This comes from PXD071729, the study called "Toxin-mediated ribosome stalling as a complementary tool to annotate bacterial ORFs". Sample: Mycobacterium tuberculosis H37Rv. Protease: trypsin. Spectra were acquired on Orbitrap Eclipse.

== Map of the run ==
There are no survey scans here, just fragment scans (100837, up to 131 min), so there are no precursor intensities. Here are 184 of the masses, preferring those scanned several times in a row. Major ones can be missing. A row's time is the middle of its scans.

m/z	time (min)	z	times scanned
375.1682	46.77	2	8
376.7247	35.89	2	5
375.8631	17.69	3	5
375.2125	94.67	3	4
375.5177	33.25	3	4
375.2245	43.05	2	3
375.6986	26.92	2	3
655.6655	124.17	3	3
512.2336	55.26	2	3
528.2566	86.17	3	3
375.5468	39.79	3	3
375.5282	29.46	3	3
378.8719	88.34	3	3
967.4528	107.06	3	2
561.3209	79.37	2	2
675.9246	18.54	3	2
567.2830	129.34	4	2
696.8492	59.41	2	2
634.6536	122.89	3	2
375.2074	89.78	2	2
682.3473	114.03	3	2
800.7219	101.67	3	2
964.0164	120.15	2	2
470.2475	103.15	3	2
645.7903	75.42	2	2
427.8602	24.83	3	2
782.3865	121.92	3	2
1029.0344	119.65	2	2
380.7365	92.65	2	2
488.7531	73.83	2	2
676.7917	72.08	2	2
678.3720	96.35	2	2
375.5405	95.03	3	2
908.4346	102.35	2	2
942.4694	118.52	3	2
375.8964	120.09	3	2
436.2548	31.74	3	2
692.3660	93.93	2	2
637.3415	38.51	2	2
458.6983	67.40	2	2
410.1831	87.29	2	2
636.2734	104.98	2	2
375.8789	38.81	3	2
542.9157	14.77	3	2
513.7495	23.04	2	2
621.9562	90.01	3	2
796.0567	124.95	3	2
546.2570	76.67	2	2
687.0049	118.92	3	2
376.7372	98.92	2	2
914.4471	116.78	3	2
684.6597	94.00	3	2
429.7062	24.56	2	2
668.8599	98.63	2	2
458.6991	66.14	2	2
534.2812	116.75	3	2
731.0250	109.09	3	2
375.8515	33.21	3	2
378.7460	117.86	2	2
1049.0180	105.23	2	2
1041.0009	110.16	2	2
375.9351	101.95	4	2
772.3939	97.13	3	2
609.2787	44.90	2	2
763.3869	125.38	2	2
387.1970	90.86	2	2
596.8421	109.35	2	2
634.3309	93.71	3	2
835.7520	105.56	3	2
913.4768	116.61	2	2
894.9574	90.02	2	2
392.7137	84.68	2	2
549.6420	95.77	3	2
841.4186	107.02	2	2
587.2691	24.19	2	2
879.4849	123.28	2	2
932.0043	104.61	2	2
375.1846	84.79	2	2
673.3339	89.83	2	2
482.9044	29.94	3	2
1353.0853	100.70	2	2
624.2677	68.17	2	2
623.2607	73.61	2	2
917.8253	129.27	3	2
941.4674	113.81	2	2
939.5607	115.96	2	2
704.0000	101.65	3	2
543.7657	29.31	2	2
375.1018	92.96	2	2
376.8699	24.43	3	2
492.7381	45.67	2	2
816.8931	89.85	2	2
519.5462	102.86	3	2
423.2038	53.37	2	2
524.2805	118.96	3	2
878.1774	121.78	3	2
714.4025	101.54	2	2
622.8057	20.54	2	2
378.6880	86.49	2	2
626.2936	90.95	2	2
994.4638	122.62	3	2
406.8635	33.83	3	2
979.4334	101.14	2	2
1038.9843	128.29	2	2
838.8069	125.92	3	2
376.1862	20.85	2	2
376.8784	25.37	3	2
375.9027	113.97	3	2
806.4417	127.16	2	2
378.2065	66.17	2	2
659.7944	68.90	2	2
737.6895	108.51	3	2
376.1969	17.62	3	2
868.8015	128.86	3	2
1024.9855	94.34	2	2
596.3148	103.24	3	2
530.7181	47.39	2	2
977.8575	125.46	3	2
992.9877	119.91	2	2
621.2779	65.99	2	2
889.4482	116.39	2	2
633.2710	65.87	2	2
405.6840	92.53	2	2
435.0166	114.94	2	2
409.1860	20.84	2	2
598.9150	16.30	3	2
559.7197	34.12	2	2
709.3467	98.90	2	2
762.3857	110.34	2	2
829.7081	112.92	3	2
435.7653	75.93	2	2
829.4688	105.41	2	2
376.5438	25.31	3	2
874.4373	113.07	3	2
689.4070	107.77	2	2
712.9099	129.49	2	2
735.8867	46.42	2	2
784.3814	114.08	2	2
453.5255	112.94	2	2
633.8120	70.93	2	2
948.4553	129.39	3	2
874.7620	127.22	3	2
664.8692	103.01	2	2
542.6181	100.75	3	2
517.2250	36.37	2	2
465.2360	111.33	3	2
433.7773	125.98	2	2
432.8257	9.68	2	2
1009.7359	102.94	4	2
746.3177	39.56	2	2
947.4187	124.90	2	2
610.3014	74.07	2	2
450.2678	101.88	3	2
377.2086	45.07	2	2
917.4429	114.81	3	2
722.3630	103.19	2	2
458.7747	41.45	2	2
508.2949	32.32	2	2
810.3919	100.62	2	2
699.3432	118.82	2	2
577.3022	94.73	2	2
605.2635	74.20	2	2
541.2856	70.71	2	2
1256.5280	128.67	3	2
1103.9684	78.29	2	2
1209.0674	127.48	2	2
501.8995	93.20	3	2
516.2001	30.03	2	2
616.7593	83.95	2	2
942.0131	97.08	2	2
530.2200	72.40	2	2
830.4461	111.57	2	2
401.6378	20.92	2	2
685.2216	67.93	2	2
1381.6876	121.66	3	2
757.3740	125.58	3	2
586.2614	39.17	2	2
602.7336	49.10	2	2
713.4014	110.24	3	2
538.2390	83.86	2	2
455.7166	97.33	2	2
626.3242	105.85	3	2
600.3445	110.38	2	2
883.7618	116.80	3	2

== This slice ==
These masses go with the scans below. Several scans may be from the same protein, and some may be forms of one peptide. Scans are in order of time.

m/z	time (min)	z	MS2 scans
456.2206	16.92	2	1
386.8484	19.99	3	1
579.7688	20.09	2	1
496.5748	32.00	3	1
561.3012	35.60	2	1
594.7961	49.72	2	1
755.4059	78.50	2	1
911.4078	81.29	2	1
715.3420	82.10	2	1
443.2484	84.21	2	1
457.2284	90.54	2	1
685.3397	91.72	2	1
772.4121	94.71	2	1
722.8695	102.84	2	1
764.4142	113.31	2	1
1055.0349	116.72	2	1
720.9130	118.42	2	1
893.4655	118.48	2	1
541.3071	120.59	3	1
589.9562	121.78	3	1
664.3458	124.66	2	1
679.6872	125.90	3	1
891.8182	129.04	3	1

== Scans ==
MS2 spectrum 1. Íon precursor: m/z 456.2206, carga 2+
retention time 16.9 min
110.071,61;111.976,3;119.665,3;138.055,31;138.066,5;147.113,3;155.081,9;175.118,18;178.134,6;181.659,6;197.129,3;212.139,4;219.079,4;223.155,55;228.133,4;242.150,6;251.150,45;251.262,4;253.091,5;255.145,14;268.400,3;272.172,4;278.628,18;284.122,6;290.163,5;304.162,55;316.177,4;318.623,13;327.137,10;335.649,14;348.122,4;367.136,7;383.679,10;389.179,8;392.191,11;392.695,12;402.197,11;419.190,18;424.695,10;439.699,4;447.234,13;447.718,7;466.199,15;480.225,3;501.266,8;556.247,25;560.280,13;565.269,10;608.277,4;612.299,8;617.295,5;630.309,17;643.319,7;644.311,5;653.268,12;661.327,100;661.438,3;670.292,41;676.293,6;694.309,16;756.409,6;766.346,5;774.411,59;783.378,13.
Shortlist:
1) GALNHDER: high, 99%
Peak assignments: 110.071 -> imm H, 304.162 -> y2, 670.292 -> y5, 556.247 -> y4, 278.628 -> y4²⁺, 175.118 -> y1, 419.190 -> y3, 335.649 -> y5²⁺, 783.378 -> y6, 653.268 -> y5-NH3, 392.191 -> y6²⁺, 327.137 -> y5-NH3²⁺, 383.679 -> y6-NH3²⁺, 367.136 -> internal-NHD, 242.150 -> b3, 766.346 -> y6-NH3, 608.277 -> b6, 480.225 -> internal-LNHD
Apparently also in the isolation window: AM[Oxidation]EVGM[Oxidation]DK (2+, m/z 456.69): 147.113 -> y1, 219.079 -> b2, 348.122 -> b3, 466.199 -> y4, 565.269 -> y5, 694.309 -> y6

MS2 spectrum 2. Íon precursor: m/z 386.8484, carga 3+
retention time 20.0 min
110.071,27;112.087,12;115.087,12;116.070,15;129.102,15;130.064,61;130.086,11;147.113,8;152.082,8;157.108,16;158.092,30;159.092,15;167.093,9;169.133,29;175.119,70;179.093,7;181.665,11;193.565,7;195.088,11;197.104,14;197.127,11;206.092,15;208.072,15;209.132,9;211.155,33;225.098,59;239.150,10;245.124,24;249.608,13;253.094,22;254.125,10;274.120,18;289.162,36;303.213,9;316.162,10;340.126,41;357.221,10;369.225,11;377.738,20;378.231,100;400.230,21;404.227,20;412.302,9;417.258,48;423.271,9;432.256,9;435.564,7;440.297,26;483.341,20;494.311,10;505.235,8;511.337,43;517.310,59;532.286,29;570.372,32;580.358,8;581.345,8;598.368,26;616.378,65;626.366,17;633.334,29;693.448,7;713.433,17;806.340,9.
Shortlist:
1) SHDWTDNRK: high, 99%
Peak assignments: 225.098 -> b2, 417.258 -> y3, 340.126 -> b3, 633.334 -> y5, 532.286 -> y4, 110.071 -> imm H, 400.230 -> y3-NH3, 129.102 -> y1-H2O, 159.092 -> imm W, 197.104 -> a2, 112.087 -> imm R-NH3, 130.086 -> y1-NH3, 209.132 -> y3²⁺, 303.213 -> y2, 147.113 -> y1
Apparently also in the isolation window: RVLAASR (2+, m/z 386.74): 175.119 -> y1, 404.227 -> y4, 440.297 -> b4, 511.337 -> b5, 517.310 -> y5, 598.368 -> b6, 616.378 -> y6

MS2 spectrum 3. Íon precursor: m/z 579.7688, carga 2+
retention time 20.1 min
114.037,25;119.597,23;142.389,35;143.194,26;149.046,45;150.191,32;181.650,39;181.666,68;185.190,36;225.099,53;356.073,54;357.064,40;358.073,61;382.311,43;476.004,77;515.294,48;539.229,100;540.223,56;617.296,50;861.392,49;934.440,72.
Shortlist:
1) SHDWTDNRK: low, 60%
Peak assignments: 934.440 -> y7, 225.099 -> b2

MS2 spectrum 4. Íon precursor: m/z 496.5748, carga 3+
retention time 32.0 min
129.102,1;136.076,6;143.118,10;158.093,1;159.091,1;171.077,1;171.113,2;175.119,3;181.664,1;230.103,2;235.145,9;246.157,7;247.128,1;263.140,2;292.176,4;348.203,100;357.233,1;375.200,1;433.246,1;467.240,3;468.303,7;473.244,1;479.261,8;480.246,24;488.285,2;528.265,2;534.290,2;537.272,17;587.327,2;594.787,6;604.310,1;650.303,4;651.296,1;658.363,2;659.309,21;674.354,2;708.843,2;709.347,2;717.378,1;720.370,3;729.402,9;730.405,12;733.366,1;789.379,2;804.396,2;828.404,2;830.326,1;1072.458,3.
Shortlist:
1) AVEDQRDGELEAR: high, 99%
Peak assignments: 659.309 -> y11²⁺, 537.272 -> y9²⁺, 143.118 -> a2, 246.157 -> y2, 594.787 -> y10²⁺, 650.303 -> y11-H2O²⁺, 175.119 -> y1, 709.347 -> y12²⁺ isotope, 171.113 -> b2, 488.285 -> y4, 674.354 -> y6, 528.265 -> y9-H2O²⁺, 708.843 -> y12²⁺, 789.379 -> y7, 158.093 -> y1-NH3, 375.200 -> y3, 473.244 -> y8²⁺

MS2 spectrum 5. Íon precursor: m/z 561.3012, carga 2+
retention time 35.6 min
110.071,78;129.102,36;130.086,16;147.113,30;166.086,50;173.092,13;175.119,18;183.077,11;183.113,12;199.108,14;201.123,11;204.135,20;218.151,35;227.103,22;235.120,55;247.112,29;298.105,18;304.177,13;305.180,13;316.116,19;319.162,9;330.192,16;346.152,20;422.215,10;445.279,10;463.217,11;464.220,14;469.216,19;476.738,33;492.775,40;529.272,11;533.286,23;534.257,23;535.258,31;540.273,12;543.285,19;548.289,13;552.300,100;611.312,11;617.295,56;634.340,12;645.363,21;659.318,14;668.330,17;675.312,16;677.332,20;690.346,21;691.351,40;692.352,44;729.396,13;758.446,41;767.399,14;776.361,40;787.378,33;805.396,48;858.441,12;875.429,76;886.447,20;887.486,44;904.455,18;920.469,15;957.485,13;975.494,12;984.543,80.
Shortlist:
1) HPELAEQVAK: high, 99%
Peak assignments: 552.300 -> precursor-H2O²⁺, 984.543 -> y9, 110.071 -> imm H, 235.120 -> b2, 805.396 -> b7, 887.486 -> y8, 758.446 -> y7, 492.775 -> y9²⁺, 129.102 -> y1-H2O, 218.151 -> y2, 787.378 -> b7-H2O, 147.113 -> y1, 227.103 -> internal-PE, 645.363 -> y6, 886.447 -> b8-H2O, 346.152 -> b3-H2O, 677.332 -> b6, 904.455 -> b8, 668.330 -> internal-PELAEQ, 130.086 -> y1-NH3, 199.108 -> internal-PE-CO, 659.318 -> b6-H2O, 548.289 -> b5, 957.485 -> b9-H2O, 540.273 -> internal-PELAE, 975.494 -> b9, 201.123 -> y2-NH3, 445.279 -> y4

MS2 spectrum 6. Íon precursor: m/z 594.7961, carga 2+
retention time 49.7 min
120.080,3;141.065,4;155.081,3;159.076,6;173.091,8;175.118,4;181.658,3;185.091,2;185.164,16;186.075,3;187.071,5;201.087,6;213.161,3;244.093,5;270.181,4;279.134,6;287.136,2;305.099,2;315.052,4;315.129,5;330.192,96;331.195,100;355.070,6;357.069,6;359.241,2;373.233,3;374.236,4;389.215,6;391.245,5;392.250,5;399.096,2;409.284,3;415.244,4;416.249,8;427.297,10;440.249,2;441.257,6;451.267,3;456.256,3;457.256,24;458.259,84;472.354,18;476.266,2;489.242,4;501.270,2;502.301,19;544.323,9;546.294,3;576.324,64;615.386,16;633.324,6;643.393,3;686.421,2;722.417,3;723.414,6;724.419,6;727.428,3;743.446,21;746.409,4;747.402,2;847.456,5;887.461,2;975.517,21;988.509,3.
Shortlist:
1) EATDEVGQALR: fairly high, 90%
Peak assignments: 544.323 -> y5, 173.091 -> a2, 201.087 -> b2, 175.118 -> y1, 988.509 -> y9, 643.393 -> y6, 887.461 -> y8, 359.241 -> y3

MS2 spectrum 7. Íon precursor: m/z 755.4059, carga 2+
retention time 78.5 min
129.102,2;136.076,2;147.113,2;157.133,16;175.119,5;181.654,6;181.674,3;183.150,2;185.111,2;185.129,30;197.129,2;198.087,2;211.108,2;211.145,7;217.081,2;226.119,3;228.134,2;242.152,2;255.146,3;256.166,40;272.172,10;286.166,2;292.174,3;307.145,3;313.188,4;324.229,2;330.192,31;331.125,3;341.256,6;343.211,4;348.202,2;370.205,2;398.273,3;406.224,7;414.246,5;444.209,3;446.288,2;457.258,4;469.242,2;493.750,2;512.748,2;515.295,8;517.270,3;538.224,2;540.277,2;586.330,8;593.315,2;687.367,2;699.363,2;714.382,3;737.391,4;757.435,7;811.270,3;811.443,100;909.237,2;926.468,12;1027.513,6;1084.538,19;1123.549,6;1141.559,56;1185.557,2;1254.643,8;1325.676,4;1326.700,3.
Shortlist:
1) LAALGGTDPQATAAPR: high, 99%
Peak assignments: 811.443 -> y8, 1141.559 -> y12, 256.166 -> b3, 185.129 -> b2, 1084.538 -> y11, 157.133 -> a2, 926.468 -> y9, 272.172 -> y2, 1254.643 -> y13, 515.295 -> y5, 586.330 -> y6, 406.224 -> y8²⁺, 1123.549 -> y12-H2O, 1027.513 -> y10, 414.246 -> y4, 175.119 -> y1, 313.188 -> internal-AALG, 1325.676 -> y14, 343.211 -> y3, 226.119 -> internal-PQ, 331.125 -> internal-GGTD, 255.146 -> y2-NH3, 714.382 -> y7, 228.134 -> internal-LGG, 540.277 -> internal-PQATAA, 217.081 -> internal-TD, 242.152 -> internal-ALG, 699.363 -> b8, 469.242 -> internal-PQATA

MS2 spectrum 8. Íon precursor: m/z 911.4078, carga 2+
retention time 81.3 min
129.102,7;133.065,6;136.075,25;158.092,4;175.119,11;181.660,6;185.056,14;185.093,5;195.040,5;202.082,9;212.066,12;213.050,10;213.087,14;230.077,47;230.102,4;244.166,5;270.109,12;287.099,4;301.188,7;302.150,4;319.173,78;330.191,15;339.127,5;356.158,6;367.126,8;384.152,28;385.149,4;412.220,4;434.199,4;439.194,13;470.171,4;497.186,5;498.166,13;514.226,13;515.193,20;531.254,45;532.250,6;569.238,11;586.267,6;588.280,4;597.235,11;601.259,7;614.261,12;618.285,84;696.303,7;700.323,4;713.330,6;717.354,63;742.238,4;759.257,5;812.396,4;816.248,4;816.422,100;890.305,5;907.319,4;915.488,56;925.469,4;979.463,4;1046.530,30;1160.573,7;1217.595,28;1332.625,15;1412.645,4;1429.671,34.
Shortlist:
1) DNYPDGNMVVVSPDSGR: high, 99%
Peak assignments: 816.422 -> y8, 618.285 -> y6, 319.173 -> y3, 717.354 -> y7, 915.488 -> y9, 230.077 -> b2, 531.254 -> y5, 1429.671 -> y14, 1046.530 -> y10, 384.152 -> internal-PDGN, 1217.595 -> y12, 136.075 -> imm Y, 515.193 -> internal-PDGNM, 1332.625 -> y13, 213.087 -> internal-PD, 514.226 -> y5-NH3, 614.261 -> internal-PDGNMV, 212.066 -> b2-H2O, 270.109 -> internal-PDG, 175.119 -> y1, 213.050 -> b2-NH3, 202.082 -> a2, 1160.573 -> y11, 601.259 -> y6-NH3, 890.305 -> b8-NH3, 185.093 -> internal-SP, 759.257 -> b7-NH3, 434.199 -> y4, 158.092 -> y1-NH3, 1412.645 -> y14-NH3, 302.150 -> y3-NH3, 287.099 -> internal-DGN, 907.319 -> b8, 700.323 -> y7-NH3

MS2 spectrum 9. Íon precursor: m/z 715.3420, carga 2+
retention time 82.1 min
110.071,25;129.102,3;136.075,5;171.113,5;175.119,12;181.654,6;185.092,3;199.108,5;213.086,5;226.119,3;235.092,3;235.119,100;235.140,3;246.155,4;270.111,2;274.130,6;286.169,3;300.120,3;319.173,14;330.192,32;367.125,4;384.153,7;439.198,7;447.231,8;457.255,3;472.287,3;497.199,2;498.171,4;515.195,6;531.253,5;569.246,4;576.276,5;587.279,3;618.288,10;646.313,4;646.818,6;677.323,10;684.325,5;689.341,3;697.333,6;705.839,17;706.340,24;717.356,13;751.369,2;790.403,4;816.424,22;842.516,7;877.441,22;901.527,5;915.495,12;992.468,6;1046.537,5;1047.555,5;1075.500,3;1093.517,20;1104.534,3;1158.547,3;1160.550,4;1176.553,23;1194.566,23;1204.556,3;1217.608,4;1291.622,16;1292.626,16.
Compared with scan 8, this peptide measures about 392.13 Da lighter. The peaks in common include scan 8's y3, y5, y6, y7, y8, y9, y10 and y12. Shifted by that mass: that scan's b8 to 515.195 (b5 here).
Shortlist:
1) PDGNMVVVSPDSGR: high, 99%
Peak assignments: 706.340 -> precursor-H2O²⁺, 816.424 -> y8, 319.173 -> y3, 717.356 -> y7, 175.119 -> y1, 915.495 -> y9, 618.288 -> y6, 384.153 -> b4, 515.195 -> b5, 531.253 -> y5, 1046.537 -> y10, 213.086 -> b2, 367.125 -> b4-NH3, 1217.608 -> y12, 498.171 -> b5-NH3, 300.120 -> internal-SPD, 185.092 -> a2, 270.111 -> b3

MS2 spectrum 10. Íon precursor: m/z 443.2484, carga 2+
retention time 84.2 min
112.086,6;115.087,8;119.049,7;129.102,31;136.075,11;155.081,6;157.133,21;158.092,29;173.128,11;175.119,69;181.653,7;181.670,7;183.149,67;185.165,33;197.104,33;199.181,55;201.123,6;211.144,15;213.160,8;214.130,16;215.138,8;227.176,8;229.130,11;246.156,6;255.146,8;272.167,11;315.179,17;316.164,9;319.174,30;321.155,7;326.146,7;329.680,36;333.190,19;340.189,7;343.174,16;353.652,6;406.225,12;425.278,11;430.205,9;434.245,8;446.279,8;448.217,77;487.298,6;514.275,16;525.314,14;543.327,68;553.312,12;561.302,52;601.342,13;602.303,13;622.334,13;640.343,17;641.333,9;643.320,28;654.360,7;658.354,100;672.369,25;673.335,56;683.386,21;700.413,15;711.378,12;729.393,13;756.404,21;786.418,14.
Shortlist:
1) GREPISAR: high, 99%
Peak assignments: 175.119 -> y1, 543.327 -> y5, 197.104 -> b2-NH3, 158.092 -> y1-NH3, 672.369 -> y6, 683.386 -> a7, 333.190 -> y3, 640.343 -> b6, 315.179 -> a3, 214.130 -> b2, 343.174 -> b3, 525.314 -> y5-H2O, 622.334 -> b6-H2O, 711.378 -> b7, 553.312 -> b5, 406.225 -> y7-NH3²⁺, 229.130 -> y2-NH3, 272.167 -> y5²⁺, 316.164 -> y3-NH3, 446.279 -> y4, 434.245 -> precursor-H2O²⁺, 340.189 -> internal-EPI, 326.146 -> b3-NH3, 654.360 -> y6-H2O, 246.156 -> y2, 112.086 -> imm R-NH3

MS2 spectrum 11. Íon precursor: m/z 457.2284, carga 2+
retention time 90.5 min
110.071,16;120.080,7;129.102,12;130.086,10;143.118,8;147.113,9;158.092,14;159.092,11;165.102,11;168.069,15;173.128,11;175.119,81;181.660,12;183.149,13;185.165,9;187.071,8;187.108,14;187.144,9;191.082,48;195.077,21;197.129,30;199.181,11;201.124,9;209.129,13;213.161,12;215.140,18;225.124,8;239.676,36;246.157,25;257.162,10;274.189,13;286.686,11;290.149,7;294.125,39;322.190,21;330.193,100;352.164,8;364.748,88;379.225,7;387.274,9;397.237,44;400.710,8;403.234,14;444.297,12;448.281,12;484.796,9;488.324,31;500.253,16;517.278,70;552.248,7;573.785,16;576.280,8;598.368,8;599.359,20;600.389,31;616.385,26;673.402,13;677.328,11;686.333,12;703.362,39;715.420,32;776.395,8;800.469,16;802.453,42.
Shortlist:
1) HVTSQDAR: medium, 80%
Peak assignments: 175.119 -> y1, 246.157 -> y2, 110.071 -> imm H, 158.092 -> y1-NH3, 677.328 -> y6, 776.395 -> y7, 576.280 -> y5

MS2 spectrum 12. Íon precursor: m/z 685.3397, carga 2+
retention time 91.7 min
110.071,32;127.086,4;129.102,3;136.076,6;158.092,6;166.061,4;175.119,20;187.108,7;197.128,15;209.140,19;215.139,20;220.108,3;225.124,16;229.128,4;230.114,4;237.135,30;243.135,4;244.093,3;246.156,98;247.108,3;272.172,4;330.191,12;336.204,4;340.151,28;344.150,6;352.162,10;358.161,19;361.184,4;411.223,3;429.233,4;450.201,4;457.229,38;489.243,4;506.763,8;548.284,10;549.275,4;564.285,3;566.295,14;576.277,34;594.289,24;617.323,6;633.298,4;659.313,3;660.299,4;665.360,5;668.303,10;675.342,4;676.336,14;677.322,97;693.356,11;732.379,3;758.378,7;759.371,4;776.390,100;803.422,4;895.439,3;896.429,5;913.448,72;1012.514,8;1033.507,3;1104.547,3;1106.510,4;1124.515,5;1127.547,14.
Shortlist:
1) ELDVHVTSQDAR: high, 99%
Peak assignments: 776.390 -> y7, 246.156 -> y2, 677.322 -> y6, 913.448 -> y8, 457.229 -> b4, 576.277 -> y5, 110.071 -> imm H, 237.135 -> internal-VH, 340.151 -> b3-H2O, 594.289 -> b5, 175.119 -> y1, 215.139 -> a2, 209.140 -> internal-VH-CO, 358.161 -> b3, 225.124 -> b2-H2O, 1127.547 -> y10, 566.295 -> a5, 676.336 -> precursor-H2O²⁺, 693.356 -> b6, 352.162 -> internal-DVH, 1012.514 -> y9, 506.763 -> y9²⁺, 758.378 -> y7-H2O, 158.092 -> y1-NH3, 1124.515 -> b10, 896.429 -> y8-NH3, 665.360 -> a6, 675.342 -> b6-H2O, 489.243 -> y4, 429.233 -> a4, 361.184 -> y3, 243.135 -> b2, 1106.510 -> b10-H2O, 229.128 -> y2-NH3, 660.299 -> y6-NH3, 336.204 -> internal-VHV, 895.439 -> y8-H2O, 659.313 -> y6-H2O, 244.093 -> internal-QD

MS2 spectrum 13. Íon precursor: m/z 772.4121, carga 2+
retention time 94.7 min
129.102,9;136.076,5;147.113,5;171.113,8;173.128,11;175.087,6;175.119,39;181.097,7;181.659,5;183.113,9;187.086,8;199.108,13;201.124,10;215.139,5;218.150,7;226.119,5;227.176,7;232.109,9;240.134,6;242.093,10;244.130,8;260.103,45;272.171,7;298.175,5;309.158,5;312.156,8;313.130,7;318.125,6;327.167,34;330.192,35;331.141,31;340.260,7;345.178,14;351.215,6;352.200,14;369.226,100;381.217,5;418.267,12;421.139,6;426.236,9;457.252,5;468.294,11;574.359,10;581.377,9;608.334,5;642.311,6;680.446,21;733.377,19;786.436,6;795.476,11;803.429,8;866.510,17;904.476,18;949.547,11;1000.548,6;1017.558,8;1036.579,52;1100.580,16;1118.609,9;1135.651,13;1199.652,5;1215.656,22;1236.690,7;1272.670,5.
Shortlist:
1) SGVTVSM[Oxidation]ADVLVPPR: high, 99%
Peak assignments: 369.226 -> y3, 1036.579 -> y10-CH4SO, 175.119 -> y1, 327.167 -> b4-H2O, 680.446 -> y6, 866.510 -> y8, 1100.580 -> y10, 352.200 -> y3-NH3, 345.178 -> b4, 1135.651 -> y11-CH4SO, 949.547 -> y9-CH4SO, 468.294 -> y4, 795.476 -> y7, 581.377 -> y5, 426.236 -> b5-H2O, 244.130 -> b3, 1236.690 -> y12-CH4SO, 272.171 -> y2, 351.215 -> y3-H2O, 421.139 -> internal-SM[Oxidation]AD, 1199.652 -> y11, 1272.670 -> b13, 226.119 -> b3-H2O

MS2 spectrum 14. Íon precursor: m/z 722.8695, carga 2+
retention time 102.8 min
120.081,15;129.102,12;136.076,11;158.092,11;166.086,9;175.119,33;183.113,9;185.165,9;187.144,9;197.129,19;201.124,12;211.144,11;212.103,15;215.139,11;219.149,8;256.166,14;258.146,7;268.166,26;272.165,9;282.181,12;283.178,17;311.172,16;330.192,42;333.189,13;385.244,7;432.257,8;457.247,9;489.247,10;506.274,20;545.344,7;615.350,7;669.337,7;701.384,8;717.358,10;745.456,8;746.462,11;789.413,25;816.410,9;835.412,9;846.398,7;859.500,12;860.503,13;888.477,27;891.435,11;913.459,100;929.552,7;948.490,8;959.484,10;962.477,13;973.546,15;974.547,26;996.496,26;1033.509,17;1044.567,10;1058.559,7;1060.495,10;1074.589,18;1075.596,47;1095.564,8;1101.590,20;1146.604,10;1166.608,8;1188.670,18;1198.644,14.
Shortlist:
1) ITAVM[Oxidation]PFYPYAR: high, 99%
Peak assignments: 913.459 -> y7, 175.119 -> y1, 268.166 -> b3-H2O, 996.496 -> y8-CH4SO, 506.274 -> y4, 197.129 -> b2-H2O, 120.081 -> imm F, 215.139 -> b2, 136.076 -> imm Y, 158.092 -> y1-NH3, 489.247 -> y4-NH3, 1060.495 -> y8, 816.410 -> y6, 187.144 -> a2, 1166.608 -> y10-CH4SO, 1095.564 -> y9-CH4SO, 669.337 -> y5, 385.244 -> b4
Apparently also in the isolation window: VGVLTNNSLLVSAR (2+, m/z 721.92): 256.166 -> b3, 333.189 -> y3, 432.257 -> y4, 545.344 -> y5, 745.456 -> y7, 859.500 -> y8, 973.546 -> y9, 1074.589 -> y10

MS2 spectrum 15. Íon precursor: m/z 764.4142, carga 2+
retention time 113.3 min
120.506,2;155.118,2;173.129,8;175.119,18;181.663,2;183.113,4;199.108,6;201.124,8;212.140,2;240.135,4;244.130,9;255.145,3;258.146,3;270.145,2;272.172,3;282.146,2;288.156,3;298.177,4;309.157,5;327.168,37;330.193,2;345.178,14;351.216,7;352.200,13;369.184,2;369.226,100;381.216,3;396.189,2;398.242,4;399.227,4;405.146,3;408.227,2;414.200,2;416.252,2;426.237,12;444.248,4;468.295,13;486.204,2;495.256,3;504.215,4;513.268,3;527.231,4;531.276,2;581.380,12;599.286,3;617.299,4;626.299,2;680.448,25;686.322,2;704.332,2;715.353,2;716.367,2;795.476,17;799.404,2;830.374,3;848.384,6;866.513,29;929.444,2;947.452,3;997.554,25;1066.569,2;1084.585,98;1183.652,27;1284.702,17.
Relative to scan 13, this peptide measures about 16.00 Da lighter. Recurring here: scan 13's y1, y2, y3, y4, y5, y6, y7 and y8. Moved by the same mass: that scan's y10 to 1084.585, y11 to 1183.652.
Shortlist:
1) SGVTVSMADVLVPPR: high, 99%
Peak assignments: 369.226 -> y3, 1084.585 -> y10, 327.168 -> b4-H2O, 866.513 -> y8, 1183.652 -> y11, 680.448 -> y6, 997.554 -> y9, 175.119 -> y1, 1284.702 -> y12, 795.476 -> y7, 345.178 -> b4, 468.295 -> y4, 352.200 -> y3-NH3, 581.380 -> y5, 426.237 -> b5-H2O, 244.130 -> b3, 173.129 -> internal-VT-CO, 201.124 -> internal-VT, 351.216 -> y3-H2O, 848.384 -> b9, 183.113 -> internal-VT-H2O, 398.242 -> y7²⁺, 399.227 -> internal-ADVL, 240.135 -> internal-GVT-H2O, 444.248 -> b5, 272.172 -> y2, 405.146 -> internal-SMAD, 258.146 -> internal-GVT, 947.452 -> b10, 830.374 -> b9-H2O, 513.268 -> b6-H2O, 288.156 -> internal-TVS, 255.145 -> y2-NH3, 270.145 -> internal-TVS-H2O, 1066.569 -> y10-H2O, 929.444 -> b10-H2O, 531.276 -> b6, 416.252 -> a5, 715.353 -> b8-H2O

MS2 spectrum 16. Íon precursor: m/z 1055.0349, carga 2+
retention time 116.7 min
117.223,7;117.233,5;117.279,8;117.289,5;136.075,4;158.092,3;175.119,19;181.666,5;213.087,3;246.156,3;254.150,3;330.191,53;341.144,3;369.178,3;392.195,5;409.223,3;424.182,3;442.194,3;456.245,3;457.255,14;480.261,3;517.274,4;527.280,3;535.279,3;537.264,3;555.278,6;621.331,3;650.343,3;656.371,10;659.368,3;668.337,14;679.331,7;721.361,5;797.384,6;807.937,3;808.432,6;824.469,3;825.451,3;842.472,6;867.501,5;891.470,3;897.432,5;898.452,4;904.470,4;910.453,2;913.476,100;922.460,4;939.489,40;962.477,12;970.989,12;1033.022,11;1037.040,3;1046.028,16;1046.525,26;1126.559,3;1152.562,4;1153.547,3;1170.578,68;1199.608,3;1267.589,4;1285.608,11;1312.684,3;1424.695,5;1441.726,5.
Shortlist:
1) APDGTLIRDPYIETSAYAR: high, 99%
Peak assignments: 913.476 -> y16²⁺, 1170.578 -> y10, 939.489 -> b9, 1046.525 -> precursor-NH3²⁺, 175.119 -> y1, 1046.028 -> precursor-H2O²⁺, 668.337 -> y6, 970.989 -> y17²⁺, 962.477 -> y17-NH3²⁺, 1285.608 -> y11, 555.278 -> b6, 797.384 -> y7, 1424.695 -> b13-NH3, 1441.726 -> b13, 721.361 -> b13²⁺, 392.195 -> y3-NH3, 922.460 -> b9-NH3, 136.075 -> imm Y, 904.470 -> y16-H2O²⁺, 1267.589 -> y11-H2O, 1152.562 -> y10-H2O, 158.092 -> y1-NH3, 341.144 -> b4, 1153.547 -> y10-NH3, 213.087 -> internal-PD, 537.264 -> y9²⁺, 824.469 -> b8, 650.343 -> b7-H2O, 527.280 -> a6, 1312.684 -> b12, 246.156 -> y2, 1199.608 -> b11, 409.223 -> y3, 424.182 -> b5-H2O, 442.194 -> b5, 480.261 -> y4, 825.451 -> y14-H2O²⁺, 910.453 -> y8

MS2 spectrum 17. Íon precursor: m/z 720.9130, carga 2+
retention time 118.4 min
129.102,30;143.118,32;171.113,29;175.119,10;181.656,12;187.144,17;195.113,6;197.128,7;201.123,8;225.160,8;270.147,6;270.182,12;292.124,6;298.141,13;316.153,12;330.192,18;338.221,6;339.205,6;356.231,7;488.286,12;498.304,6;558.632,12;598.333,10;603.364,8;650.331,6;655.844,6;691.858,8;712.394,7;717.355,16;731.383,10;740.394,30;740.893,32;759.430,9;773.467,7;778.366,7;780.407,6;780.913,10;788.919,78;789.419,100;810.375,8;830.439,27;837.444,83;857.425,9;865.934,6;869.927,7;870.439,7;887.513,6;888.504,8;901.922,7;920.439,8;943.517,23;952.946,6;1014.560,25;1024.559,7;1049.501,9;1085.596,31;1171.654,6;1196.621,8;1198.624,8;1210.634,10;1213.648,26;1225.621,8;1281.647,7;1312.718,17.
Shortlist:
1) KVQAAIINDLAER: high, 99%
Peak assignments: 1085.596 -> y10, 830.439 -> y7, 1213.648 -> y11, 1014.560 -> y9, 943.517 -> y8, 1312.718 -> y12, 717.355 -> y6, 488.286 -> y4, 175.119 -> y1, 598.333 -> y11-H2O²⁺, 1196.621 -> y11-NH3, 712.394 -> precursor-NH3²⁺, 356.231 -> b3, 339.205 -> b3-NH3, 338.221 -> b3-H2O, 498.304 -> b5

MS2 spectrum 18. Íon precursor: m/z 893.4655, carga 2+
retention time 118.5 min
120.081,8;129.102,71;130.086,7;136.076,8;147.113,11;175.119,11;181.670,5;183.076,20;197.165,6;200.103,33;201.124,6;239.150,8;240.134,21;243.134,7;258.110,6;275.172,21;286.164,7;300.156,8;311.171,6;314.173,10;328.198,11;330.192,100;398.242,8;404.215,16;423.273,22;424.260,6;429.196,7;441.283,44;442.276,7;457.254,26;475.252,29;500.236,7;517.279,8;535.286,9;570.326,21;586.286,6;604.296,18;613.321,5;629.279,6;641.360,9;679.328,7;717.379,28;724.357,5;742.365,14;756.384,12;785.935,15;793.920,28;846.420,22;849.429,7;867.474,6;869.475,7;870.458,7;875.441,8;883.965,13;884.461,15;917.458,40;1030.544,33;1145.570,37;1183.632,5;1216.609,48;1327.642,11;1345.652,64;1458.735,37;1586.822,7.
Shortlist:
1) AQKLEADLAELEAEGAK: high, 99%
Peak assignments: 129.102 -> y1-H2O, 1345.652 -> y13, 1216.609 -> y12, 441.283 -> b4, 917.458 -> y9, 1458.735 -> y14, 1145.570 -> y11, 1030.544 -> y10, 200.103 -> b2, 475.252 -> y5, 793.920 -> y15²⁺, 717.379 -> y7, 423.273 -> b4-H2O, 846.420 -> y8, 570.326 -> b5, 275.172 -> y3, 183.076 -> b2-NH3, 604.296 -> y6, 404.215 -> y4, 884.461 -> precursor-H2O²⁺, 756.384 -> b7, 328.198 -> b3, 1327.642 -> y13-H2O, 147.113 -> y1, 314.173 -> internal-LEA, 641.360 -> b6, 535.286 -> b10²⁺, 300.156 -> internal-ADL, 130.086 -> y1-NH3, 243.134 -> internal-LE, 1586.822 -> y15, 429.196 -> internal-LEAD, 849.429 -> y16-NH3²⁺, 869.475 -> b8, 201.124 -> y2-NH3, 424.260 -> b4-NH3, 258.110 -> internal-AEG, 311.171 -> b3-NH3, 586.286 -> y6-H2O

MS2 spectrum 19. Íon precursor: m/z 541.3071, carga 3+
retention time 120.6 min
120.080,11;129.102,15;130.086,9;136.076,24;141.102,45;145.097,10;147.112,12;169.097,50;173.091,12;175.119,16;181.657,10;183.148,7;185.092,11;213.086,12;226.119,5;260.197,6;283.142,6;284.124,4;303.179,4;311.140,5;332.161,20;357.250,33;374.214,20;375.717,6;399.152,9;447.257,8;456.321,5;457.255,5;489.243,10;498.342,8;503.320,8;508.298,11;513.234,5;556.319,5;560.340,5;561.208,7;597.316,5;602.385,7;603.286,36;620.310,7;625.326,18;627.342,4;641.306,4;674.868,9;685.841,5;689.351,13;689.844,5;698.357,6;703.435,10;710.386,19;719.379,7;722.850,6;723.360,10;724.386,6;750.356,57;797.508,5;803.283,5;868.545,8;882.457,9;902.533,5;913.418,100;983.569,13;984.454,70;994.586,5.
Shortlist:
1) YPM[Oxidation]IVVAQTVDKLK with an M+1 precursor: fairly high, 90%
Peak assignments: 136.076 -> imm Y, 129.102 -> y1-H2O, 147.112 -> y1, 703.435 -> y6, 130.086 -> y1-NH3, 503.320 -> y4, 719.379 -> b6, 620.310 -> b5, 602.385 -> y5, 260.197 -> y2, 902.533 -> y8

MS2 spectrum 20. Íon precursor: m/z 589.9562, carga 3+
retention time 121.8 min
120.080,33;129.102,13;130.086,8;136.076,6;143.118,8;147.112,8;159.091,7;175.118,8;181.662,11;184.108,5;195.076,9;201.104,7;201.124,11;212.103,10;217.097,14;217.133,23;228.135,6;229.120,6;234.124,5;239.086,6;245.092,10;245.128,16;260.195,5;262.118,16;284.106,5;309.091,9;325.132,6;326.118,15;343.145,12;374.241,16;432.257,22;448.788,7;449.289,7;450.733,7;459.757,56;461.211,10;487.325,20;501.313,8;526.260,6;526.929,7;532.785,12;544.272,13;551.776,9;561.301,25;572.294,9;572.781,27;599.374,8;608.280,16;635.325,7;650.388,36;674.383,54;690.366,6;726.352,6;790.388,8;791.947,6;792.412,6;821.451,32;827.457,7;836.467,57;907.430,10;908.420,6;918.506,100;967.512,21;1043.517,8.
Shortlist:
1) RM[Oxidation]LQESVDALFDNGR with an M+1 precursor: medium, 65%
Peak assignments: 120.080 -> imm F, 608.280 -> y5, 461.211 -> y4, 907.430 -> y8, 175.118 -> y1

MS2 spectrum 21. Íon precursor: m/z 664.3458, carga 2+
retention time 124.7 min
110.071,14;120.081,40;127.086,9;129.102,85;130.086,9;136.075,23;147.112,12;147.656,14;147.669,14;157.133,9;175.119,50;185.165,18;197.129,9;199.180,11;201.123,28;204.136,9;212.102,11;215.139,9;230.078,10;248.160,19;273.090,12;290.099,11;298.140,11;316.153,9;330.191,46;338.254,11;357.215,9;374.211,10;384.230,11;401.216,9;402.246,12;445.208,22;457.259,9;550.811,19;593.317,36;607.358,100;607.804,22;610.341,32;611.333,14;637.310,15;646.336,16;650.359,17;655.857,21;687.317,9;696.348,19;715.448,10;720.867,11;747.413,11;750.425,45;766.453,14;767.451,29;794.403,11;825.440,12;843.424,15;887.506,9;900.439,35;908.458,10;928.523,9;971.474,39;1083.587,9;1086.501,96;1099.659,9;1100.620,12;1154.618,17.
Shortlist:
1) LKDAGFYWATR: high, 99%
Peak assignments: 1086.501 -> y9, 175.119 -> y1, 120.081 -> imm F, 971.474 -> y8, 900.439 -> y7, 136.075 -> imm Y, 607.804 -> y10²⁺, 696.348 -> y5, 843.424 -> y6, 357.215 -> b3

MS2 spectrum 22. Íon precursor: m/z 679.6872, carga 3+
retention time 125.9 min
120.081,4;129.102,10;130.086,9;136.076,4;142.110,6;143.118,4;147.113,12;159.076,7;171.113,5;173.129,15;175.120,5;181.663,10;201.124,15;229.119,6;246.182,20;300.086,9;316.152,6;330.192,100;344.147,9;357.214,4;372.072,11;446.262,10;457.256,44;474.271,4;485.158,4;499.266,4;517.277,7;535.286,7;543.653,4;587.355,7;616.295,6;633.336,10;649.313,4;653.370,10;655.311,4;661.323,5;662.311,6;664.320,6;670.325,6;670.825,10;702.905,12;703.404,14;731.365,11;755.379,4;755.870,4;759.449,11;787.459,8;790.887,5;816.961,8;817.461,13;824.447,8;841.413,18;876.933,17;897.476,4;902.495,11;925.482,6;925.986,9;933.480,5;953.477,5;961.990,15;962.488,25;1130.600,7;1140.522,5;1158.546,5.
Shortlist:
1) IGLATAEDIRQWSYGEVK with an M+1 precursor: high, 99%
Peak assignments: 962.488 -> y17²⁺ isotope, 246.182 -> y2, 841.413 -> y14²⁺, 876.933 -> y15²⁺, 961.990 -> y17²⁺, 147.113 -> y1, 633.336 -> y10²⁺, 129.102 -> y1-H2O, 130.086 -> y1-NH3, 933.480 -> y16²⁺, 790.887 -> y13²⁺, 953.477 -> y17-NH3²⁺, 171.113 -> b2, 755.379 -> y12²⁺, 357.214 -> y3-H2O, 143.118 -> a2, 136.076 -> imm Y

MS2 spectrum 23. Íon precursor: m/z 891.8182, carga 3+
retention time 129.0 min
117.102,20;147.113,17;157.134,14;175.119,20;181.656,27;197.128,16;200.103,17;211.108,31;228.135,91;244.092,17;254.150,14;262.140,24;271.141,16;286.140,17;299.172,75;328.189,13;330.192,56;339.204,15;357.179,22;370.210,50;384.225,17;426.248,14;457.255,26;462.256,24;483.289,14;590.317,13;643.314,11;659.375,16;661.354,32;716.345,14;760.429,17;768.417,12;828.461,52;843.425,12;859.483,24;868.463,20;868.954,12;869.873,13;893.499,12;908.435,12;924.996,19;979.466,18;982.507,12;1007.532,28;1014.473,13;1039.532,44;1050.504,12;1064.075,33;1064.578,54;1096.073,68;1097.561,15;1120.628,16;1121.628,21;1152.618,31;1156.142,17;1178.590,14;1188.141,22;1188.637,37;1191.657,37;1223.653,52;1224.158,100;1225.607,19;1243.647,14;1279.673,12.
Shortlist:
1) VQAAIINDLAERYPM[Oxidation]IVVAQTVDK: high, 99%
Peak assignments: 1224.158 -> y22²⁺ isotope, 228.135 -> b2, 299.172 -> b3, 1096.073 -> y19²⁺, 1064.578 -> y19-CH4SO²⁺ isotope, 1223.653 -> y22²⁺, 370.210 -> b4, 1039.532 -> y18²⁺, 1191.657 -> y22-CH4SO²⁺, 1188.637 -> y21²⁺ isotope, 1064.075 -> y19-CH4SO²⁺, 661.354 -> y6, 211.108 -> b2-NH3, 1152.618 -> y20²⁺, 1007.532 -> y18-CH4SO²⁺, 462.256 -> y4, 262.140 -> y2, 859.483 -> y8, 1188.141 -> y21²⁺, 868.463 -> y15²⁺, 924.996 -> y16²⁺, 147.113 -> y1, 384.225 -> internal-QAAI, 200.103 -> internal-QA, 760.429 -> y7, 1156.142 -> y21-CH4SO²⁺, 271.141 -> internal-QAA, 483.289 -> b5, 590.317 -> y5, 768.417 -> y13²⁺, 982.507 -> y17²⁺

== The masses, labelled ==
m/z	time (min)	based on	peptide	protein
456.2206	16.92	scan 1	GALNHDER	rpoC
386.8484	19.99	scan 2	SHDWTDNRK	prs
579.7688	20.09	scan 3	SHDWTDNRK (uncertain)	prs, if the peptide is right
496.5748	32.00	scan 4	AVEDQRDGELEAR	rpoC
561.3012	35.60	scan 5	HPELAEQVAK	prs
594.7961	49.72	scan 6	EATDEVGQALR	rpoC
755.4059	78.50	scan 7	LAALGGTDPQATAAPR	vapB32
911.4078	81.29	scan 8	DNYPDGNMVVVSPDSGR	prs
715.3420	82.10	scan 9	PDGNMVVVSPDSGR	prs
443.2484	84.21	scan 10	GREPISAR	prs
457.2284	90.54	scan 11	HVTSQDAR (uncertain)	prs, if the peptide is right
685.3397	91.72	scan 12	ELDVHVTSQDAR	prs
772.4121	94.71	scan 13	SGVTVSM[Oxidation]ADVLVPPR	rpoC
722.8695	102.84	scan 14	ITAVM[Oxidation]PFYPYAR	prs
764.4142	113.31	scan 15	SGVTVSMADVLVPPR	rpoC
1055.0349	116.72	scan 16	APDGTLIRDPYIETSAYAR	rpoC
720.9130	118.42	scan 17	KVQAAIINDLAER	rpoC
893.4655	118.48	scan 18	AQKLEADLAELEAEGAK	rpoC
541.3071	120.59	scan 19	YPM[Oxidation]IVVAQTVDKLK with an M+1 precursor	rpoC
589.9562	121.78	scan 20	RM[Oxidation]LQESVDALFDNGR with an M+1 precursor (uncertain)	rpoC, if the peptide is right
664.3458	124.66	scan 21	LKDAGFYWATR	rpoC
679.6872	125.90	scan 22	IGLATAEDIRQWSYGEVK with an M+1 precursor	rpoC
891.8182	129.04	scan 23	VQAAIINDLAERYPM[Oxidation]IVVAQTVDK	rpoC

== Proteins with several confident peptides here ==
- Scans 1, 4, 6, 13, 15, 16, 17, 18, 19, 21, 22 and 23: 11 peptides of DNA-directed RNA polymerase subunit beta' (rpoC, P9WGY7). These scans cover residues 12-29, 161-190, 691-741, 763-770, 780-790 and 905-923 of its 1316 residues. Scan 20 may belong here too.
- Scans 2, 5, 8, 9, 10, 12 and 14: 7 peptides of Ribose-phosphate pyrophosphokinase (prs, P9WKE3). These scans cover residues 2-10, 20-41, 93-104, 111-118 and 165-181 of its 326 residues. Scans 3 and 11 may belong here too.